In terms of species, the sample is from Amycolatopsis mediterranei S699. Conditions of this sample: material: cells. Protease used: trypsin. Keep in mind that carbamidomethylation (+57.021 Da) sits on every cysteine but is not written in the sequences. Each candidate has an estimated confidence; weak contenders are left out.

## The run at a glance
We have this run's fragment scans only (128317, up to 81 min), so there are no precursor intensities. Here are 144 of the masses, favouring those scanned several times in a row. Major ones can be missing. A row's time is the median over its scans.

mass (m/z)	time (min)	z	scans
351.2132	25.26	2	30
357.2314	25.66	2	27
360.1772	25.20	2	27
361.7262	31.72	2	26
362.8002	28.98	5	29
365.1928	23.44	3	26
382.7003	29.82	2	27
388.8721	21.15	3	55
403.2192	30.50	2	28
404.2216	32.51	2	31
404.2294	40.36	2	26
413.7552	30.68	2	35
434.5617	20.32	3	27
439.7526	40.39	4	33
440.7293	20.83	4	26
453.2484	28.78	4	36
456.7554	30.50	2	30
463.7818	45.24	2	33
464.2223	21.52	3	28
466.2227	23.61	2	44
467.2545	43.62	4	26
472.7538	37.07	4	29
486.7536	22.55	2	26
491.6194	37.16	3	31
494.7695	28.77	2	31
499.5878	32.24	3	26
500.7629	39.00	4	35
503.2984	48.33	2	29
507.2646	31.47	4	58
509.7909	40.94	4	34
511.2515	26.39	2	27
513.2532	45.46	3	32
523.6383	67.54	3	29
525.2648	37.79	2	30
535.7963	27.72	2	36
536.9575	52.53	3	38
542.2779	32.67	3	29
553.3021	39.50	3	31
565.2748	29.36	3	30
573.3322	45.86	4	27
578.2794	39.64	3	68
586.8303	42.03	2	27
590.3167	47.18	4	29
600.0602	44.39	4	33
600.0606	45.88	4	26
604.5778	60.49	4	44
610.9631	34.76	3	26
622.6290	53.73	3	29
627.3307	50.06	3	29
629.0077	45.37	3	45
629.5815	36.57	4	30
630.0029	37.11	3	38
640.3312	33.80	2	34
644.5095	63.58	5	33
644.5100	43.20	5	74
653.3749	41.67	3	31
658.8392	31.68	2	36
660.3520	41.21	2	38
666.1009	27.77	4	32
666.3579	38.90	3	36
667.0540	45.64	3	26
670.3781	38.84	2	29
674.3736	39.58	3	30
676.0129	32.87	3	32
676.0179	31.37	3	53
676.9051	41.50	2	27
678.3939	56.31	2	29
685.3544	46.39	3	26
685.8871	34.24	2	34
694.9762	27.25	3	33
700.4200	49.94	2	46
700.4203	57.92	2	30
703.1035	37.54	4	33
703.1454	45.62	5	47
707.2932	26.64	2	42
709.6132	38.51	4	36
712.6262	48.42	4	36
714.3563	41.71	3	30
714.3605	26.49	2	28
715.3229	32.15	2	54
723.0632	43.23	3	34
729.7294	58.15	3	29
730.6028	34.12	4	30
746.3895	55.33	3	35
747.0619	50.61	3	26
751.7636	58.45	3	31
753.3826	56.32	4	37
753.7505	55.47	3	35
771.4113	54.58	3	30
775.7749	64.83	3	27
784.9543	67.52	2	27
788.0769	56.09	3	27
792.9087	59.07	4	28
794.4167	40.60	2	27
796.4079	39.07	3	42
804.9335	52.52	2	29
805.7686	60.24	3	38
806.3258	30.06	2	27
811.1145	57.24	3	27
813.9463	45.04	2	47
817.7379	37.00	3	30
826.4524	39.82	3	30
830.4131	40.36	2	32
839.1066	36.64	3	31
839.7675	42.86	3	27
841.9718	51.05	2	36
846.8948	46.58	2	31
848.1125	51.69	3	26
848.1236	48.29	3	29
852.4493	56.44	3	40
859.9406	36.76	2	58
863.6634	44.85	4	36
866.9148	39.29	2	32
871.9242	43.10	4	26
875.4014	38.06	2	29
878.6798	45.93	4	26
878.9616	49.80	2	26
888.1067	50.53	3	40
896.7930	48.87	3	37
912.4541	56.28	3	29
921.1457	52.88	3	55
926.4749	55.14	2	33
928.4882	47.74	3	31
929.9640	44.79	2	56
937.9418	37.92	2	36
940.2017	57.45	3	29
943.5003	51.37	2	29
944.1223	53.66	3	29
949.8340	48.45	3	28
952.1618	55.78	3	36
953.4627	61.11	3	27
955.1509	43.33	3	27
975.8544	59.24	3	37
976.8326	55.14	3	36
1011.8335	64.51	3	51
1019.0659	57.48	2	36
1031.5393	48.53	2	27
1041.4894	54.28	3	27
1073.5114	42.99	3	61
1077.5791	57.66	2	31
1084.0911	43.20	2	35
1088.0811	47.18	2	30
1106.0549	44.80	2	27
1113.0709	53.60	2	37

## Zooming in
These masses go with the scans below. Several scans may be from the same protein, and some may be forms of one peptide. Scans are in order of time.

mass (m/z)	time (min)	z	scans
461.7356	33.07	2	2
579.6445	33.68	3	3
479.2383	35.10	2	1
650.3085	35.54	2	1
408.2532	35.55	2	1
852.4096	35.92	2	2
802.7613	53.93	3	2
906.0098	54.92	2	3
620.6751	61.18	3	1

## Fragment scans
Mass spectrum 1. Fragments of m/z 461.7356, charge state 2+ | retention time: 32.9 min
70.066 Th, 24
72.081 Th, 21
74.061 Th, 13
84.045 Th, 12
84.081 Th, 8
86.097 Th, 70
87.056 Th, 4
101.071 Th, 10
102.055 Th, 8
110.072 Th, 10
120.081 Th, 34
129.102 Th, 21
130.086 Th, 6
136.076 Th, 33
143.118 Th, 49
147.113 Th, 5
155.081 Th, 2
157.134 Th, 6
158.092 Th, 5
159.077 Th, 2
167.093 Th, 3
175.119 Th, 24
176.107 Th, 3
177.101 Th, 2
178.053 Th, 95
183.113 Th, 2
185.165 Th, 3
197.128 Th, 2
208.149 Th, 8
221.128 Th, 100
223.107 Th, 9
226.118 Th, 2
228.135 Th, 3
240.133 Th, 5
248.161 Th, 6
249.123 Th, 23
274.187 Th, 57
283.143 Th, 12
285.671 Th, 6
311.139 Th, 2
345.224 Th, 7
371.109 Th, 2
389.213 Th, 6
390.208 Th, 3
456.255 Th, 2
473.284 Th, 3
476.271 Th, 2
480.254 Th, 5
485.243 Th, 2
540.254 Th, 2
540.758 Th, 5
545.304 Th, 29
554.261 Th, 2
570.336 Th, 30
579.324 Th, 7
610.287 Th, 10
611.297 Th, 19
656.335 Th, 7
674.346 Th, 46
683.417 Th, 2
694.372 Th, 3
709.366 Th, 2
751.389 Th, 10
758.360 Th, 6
Rank 1: TFEGVDVR
Chance of being right: 0.98
Protein: Oxidoreductase (RAM_10460, A0A9R0NU19)
Assignments: 221.13 = a2; 274.19 = y2; 674.35 = y6; 120.08 = imm. F; 545.30 = y5; 175.12 = y1; 249.12 = b2; 72.08 = imm. V; 74.06 = a1; 84.05 = imm. E-H2O; 102.06 = imm. E; 656.34 = y6-H2O; 389.21 = y3; 158.09 = y1-NH3
Likely interfering peptide: QGISADKLPQAVR [z=3] - 345.22 = y3; 473.28 = y4; 570.34 = y5; 683.42 = y6

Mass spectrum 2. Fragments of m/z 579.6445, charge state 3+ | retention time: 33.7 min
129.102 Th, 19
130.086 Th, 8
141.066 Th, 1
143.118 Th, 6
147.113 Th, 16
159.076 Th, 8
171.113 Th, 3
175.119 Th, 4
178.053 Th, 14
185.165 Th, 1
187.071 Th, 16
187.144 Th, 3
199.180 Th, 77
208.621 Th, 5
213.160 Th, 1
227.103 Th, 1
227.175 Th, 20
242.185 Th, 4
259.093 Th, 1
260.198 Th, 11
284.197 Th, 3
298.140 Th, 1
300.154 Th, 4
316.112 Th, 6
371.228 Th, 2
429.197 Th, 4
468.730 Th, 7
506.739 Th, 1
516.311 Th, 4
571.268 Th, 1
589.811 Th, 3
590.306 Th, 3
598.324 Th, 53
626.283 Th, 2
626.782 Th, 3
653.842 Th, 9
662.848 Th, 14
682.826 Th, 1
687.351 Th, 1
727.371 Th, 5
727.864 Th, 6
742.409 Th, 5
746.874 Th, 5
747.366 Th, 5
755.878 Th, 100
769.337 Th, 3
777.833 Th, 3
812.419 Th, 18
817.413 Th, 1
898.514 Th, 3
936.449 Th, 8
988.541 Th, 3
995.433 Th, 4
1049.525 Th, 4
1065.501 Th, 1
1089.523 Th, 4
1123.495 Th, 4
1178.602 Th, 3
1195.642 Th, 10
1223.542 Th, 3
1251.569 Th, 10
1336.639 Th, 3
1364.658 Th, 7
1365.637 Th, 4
Rank 1: LLGEEPAERPEGAQLK
Chance of being right: 0.99
Protein: Oxidoreductase (RAM_10460, A0A9R0NU19)
Assignments: 755.88 = y14++; 199.18 = a2; 598.32 = y11++; 227.18 = b2; 129.10 = y1-H2O; 812.42 = y15++; 147.11 = y1; 187.07 = internal GE; 662.85 = y12++; 260.20 = y2; 1195.64 = y11; 653.84 = y12-H2O++; 130.09 = y1-NH3; 159.08 = internal GE-CO; 143.12 = internal LG-CO; 316.11 = internal GEE; 747.37 = y14-NH3++; 727.37 = y13++; 742.41 = y7; 746.87 = y14-H2O++; 516.31 = y5; 429.20 = internal LGEE; 242.19 = y2-H2O; 300.15 = internal LGE; 284.20 = b3; 589.81 = y11-NH3++; 171.11 = internal LG; 898.51 = y8; 371.23 = y3-NH3; 298.14 = internal EPA; 227.10 = internal EP; 259.09 = internal EE

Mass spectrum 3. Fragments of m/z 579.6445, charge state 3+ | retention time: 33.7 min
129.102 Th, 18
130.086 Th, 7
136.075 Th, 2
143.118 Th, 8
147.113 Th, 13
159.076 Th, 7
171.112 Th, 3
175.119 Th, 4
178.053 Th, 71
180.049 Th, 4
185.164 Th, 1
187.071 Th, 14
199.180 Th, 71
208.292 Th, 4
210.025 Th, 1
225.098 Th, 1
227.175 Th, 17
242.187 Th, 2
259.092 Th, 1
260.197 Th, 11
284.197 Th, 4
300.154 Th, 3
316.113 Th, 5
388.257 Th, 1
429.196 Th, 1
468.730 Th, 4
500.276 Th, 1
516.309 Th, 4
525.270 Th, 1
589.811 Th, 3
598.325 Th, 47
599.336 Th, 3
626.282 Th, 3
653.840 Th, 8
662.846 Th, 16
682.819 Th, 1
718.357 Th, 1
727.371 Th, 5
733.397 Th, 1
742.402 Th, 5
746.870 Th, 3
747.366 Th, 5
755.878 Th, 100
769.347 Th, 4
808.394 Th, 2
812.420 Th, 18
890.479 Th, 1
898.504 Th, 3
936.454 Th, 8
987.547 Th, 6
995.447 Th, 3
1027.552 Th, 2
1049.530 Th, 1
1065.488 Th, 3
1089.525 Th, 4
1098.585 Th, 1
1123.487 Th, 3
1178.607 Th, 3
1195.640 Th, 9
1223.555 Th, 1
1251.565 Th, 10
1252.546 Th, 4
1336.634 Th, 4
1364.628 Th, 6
Same precursor as scan 2 and at about the same time. Recurring here: scan 2's y7, y8, y11, y11++, y12++, y13++, y14++ and y15++.
Rank 1: LLGEEPAERPEGAQLK
Chance of being right: 0.99
Protein: Oxidoreductase (RAM_10460, A0A9R0NU19)
Assignments: 755.88 = y14++; 199.18 = a2; 598.33 = y11++; 812.42 = y15++; 129.10 = y1-H2O; 227.18 = b2; 662.85 = y12++; 187.07 = internal GE; 147.11 = y1; 260.20 = y2; 1195.64 = y11; 143.12 = internal LG-CO; 653.84 = y12-H2O++; 130.09 = y1-NH3; 159.08 = internal GE-CO; 727.37 = y13++; 316.11 = internal GEE; 747.37 = y14-NH3++; 742.40 = y7; 516.31 = y5; 284.20 = b3; 300.15 = internal LGE; 589.81 = y11-NH3++; 746.87 = y14-H2O++; 171.11 = internal LG; 1178.61 = y11-NH3; 898.50 = y8; 242.19 = y2-H2O; 1027.55 = y9; 259.09 = internal EE; 388.26 = y3; 1098.59 = y10; 718.36 = y13-H2O++; 429.20 = internal LGEE

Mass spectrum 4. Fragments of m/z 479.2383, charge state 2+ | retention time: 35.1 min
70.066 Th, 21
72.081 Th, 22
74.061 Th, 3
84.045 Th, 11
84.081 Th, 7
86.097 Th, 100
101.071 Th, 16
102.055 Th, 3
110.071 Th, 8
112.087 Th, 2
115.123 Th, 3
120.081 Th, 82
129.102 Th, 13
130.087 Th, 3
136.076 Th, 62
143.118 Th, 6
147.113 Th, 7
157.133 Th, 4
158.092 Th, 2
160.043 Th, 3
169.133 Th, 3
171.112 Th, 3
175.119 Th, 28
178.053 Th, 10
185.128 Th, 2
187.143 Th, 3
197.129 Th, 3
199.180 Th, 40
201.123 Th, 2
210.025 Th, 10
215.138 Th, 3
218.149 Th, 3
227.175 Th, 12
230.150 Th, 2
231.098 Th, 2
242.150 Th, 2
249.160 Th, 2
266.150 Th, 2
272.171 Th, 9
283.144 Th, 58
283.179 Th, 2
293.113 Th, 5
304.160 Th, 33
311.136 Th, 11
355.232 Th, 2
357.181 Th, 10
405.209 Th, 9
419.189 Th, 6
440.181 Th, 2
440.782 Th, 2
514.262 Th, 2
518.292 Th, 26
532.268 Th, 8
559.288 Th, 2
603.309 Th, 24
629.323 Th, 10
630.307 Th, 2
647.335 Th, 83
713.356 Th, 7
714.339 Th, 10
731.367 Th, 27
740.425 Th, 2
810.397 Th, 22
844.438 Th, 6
Rank 1: FYELTER
Chance of being right: 0.99
Protein: Oxidoreductase (RAM_10460, A0A9R0NU19)
Assignments: 86.10 = imm. L/I; 647.34 = y5; 120.08 = imm. F; 136.08 = imm. Y; 283.14 = a2; 304.16 = y2; 175.12 = y1; 518.29 = y4; 810.40 = y6; 311.14 = b2; 84.05 = imm. E-H2O; 629.32 = y5-H2O; 405.21 = y3; 293.11 = internal YE; 197.13 = internal LT-H2O; 215.14 = internal LT; 102.06 = imm. E; 74.06 = imm. T; 187.14 = internal LT-CO; 158.09 = y1-NH3; 112.09 = imm. R-NH3; 630.31 = y5-NH3; 231.10 = internal TE; 440.18 = b3
Likely interfering peptide: LLQALDER [z=2] - 227.18 = b2; 355.23 = b3; 419.19 = y3; 532.27 = y4; 603.31 = y5; 731.37 = y6

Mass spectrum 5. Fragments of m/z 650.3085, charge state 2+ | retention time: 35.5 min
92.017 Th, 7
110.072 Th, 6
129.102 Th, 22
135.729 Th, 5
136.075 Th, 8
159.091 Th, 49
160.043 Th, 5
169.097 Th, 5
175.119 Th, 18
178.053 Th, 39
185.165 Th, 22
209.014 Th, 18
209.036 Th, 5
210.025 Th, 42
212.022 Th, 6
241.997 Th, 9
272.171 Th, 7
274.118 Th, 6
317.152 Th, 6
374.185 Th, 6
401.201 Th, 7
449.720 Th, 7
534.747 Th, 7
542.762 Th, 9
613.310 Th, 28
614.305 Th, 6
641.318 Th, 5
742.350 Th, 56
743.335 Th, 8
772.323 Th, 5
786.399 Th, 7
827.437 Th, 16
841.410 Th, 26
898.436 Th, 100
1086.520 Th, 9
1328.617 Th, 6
Rank 1: AGSWGVETAHER
Chance of being right: 0.99
Protein: Oxidoreductase (RAM_10460, A0A9R0NU19)
Assignments: 898.44 = y8; 742.35 = y6; 159.09 = imm. W; 613.31 = y5; 841.41 = y7; 175.12 = y1; 542.76 = y9++; 401.20 = internal VETA; 449.72 = y8++; 274.12 = internal SW; 110.07 = imm. H

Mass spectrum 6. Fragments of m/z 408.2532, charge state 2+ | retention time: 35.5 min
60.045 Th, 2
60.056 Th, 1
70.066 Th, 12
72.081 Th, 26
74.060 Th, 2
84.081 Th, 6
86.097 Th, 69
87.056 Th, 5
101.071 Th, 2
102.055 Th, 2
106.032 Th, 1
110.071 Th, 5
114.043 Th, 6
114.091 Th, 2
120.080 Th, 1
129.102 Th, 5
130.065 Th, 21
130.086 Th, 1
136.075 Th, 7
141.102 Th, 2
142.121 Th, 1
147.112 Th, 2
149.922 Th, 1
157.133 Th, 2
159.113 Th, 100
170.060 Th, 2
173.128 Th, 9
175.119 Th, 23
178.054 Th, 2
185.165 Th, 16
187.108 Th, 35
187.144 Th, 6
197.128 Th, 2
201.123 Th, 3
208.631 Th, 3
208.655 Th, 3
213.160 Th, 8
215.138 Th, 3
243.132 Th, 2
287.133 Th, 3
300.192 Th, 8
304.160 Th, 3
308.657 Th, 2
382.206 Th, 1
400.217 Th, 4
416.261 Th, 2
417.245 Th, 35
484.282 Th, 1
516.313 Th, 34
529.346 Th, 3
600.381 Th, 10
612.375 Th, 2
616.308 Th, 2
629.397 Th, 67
Rank 1: SVLVLER
Chance of being right: 0.99
Protein: Oxidoreductase (RAM_10460, A0A9R0NU19)
Assignments: 159.11 = a2; 86.10 = imm. L/I; 629.40 = y5; 187.11 = b2; 417.25 = y3; 516.31 = y4; 72.08 = imm. V; 175.12 = y1; 185.17 = internal VL-CO; 213.16 = internal VL; 300.19 = b3; 400.22 = y3-NH3; 215.14 = internal LE-CO; 287.13 = y2-NH3; 304.16 = y2; 243.13 = internal LE; 102.06 = imm. E; 612.38 = y5-NH3; 60.05 = a1

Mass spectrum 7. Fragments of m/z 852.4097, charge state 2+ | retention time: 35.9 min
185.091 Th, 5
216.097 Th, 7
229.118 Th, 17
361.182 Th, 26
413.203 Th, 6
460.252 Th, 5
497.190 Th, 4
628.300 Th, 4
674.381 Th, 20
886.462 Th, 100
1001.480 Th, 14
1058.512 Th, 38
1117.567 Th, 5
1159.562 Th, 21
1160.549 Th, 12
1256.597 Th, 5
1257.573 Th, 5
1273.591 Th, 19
Rank 1: IDTTNTGDPDTLVGER
Chance of being right: 0.99
Protein: Peptidase M20 dimerisation domain-containing protein (RAM_23555, A0A9R0NYU8)
Assignments: 886.46 = y8; 1058.51 = y10; 361.18 = y3; 1159.56 = y11; 674.38 = y6; 1273.59 = y12; 229.12 = b2; 1001.48 = y9; 216.10 = internal TN; 413.20 = b4-H2O; 460.25 = y4; 628.30 = b6-H2O

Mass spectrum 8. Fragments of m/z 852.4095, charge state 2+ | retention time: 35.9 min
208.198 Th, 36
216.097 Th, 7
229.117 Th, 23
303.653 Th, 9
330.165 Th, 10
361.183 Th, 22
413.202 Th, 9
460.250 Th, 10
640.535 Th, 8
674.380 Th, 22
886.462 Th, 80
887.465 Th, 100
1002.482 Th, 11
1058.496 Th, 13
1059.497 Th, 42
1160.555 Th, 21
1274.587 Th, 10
The same precursor as scan 7 and at about the same time. Shared peaks include scan 7's b2, y3, y4, y6 and y8.
Rank 1: IDTTNTGDPDTLVGER
Chance of being right: 0.90
Protein: Peptidase M20 dimerisation domain-containing protein (RAM_23555, A0A9R0NYU8)
Assignments: 886.46 = y8; 229.12 = b2; 361.18 = y3; 674.38 = y6; 460.25 = y4; 330.17 = b3; 413.20 = b4-H2O; 216.10 = internal TN

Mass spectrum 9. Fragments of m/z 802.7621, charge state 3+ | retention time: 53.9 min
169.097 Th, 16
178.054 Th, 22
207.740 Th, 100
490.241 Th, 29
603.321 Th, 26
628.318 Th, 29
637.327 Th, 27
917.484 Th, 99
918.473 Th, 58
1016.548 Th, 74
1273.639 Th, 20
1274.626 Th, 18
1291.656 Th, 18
Rank 1: APVILDHVDETTVVNSLLWER
Chance of being right: 0.90
Protein: GAF domain-containing serine/threonine phosphatase (RAM_30195, A0A9R0UB02)
Assignments: 917.48 = y7; 1016.55 = y8; 490.24 = y3; 637.33 = b12-H2O++; 603.32 = y4; 1273.64 = b12-H2O; 1291.66 = b12; 169.10 = b2

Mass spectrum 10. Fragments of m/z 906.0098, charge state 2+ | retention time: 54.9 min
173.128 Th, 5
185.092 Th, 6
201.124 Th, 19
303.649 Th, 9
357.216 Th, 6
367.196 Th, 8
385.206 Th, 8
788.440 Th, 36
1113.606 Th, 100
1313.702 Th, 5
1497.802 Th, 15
Rank 1: SLLPSSLPEVPGLAFGAR
Chance of being right: 0.90
Protein: GAF domain-containing serine/threonine phosphatase (RAM_30195, A0A9R0UB02)
Assignments: 1113.61 = y11; 788.44 = y8; 201.12 = b2; 1497.80 = y15; 385.21 = internal LPSS; 185.09 = internal PS; 1313.70 = y13; 173.13 = a2

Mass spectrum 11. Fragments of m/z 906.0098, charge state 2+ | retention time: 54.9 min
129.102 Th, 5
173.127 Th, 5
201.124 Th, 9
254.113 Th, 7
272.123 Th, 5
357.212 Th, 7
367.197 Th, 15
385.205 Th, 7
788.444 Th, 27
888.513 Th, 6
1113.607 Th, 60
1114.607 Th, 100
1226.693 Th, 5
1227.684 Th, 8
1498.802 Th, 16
The same precursor as scan 10 and at about the same time. Shared peaks include that scan's b2, y8 and y11.
Rank 1: SLLPSSLPEVPGLAFGAR
Chance of being right: 0.60
Protein: GAF domain-containing serine/threonine phosphatase (RAM_30195, A0A9R0UB02), if the peptide is right
Assignments: 1113.61 = y11; 788.44 = y8; 201.12 = b2; 254.11 = internal PSS-H2O; 385.21 = internal LPSS; 1226.69 = y12; 173.13 = a2; 272.12 = internal PSS

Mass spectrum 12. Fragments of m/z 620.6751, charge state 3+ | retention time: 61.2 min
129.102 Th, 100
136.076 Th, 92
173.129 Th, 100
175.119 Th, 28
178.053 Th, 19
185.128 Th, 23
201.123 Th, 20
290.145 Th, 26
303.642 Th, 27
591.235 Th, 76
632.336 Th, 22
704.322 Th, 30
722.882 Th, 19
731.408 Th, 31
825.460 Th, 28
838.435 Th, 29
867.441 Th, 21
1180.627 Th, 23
Rank 1: no peptide assigned

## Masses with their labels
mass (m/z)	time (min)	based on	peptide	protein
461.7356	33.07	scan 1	TFEGVDVR	Oxidoreductase (A0A9R0NU19)
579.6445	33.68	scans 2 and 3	LLGEEPAERPEGAQLK	Oxidoreductase (A0A9R0NU19)
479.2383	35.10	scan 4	FYELTER	Oxidoreductase (A0A9R0NU19)
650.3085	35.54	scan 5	AGSWGVETAHER	Oxidoreductase (A0A9R0NU19)
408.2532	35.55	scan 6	SVLVLER	Oxidoreductase (A0A9R0NU19)
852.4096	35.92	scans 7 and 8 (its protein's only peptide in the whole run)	IDTTNTGDPDTLVGER	Peptidase M20 dimerisation domain-containing protein (A0A9R0NYU8) (rests on one peptide)
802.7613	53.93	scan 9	APVILDHVDETTVVNSLLWER	GAF domain-containing serine/threonine phosphatase (A0A9R0UB02)
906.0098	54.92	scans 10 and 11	SLLPSSLPEVPGLAFGAR	GAF domain-containing serine/threonine phosphatase (A0A9R0UB02)
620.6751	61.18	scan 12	not assigned	-

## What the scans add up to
- Scans 1, 2, 3, 4, 5 and 6: 5 peptides of Oxidoreductase (RAM_10460, A0A9R0NU19). These scans cover residues 28-34, 47-54, 125-131, 288-303 and 469-480 of its 512 residues.
- Scans 9 and 10: 2 peptides of GAF domain-containing serine/threonine phosphatase (RAM_30195, A0A9R0UB02). These scans cover residues 92-112 and 179-196 of its 407 residues. Scan 11 may belong here too.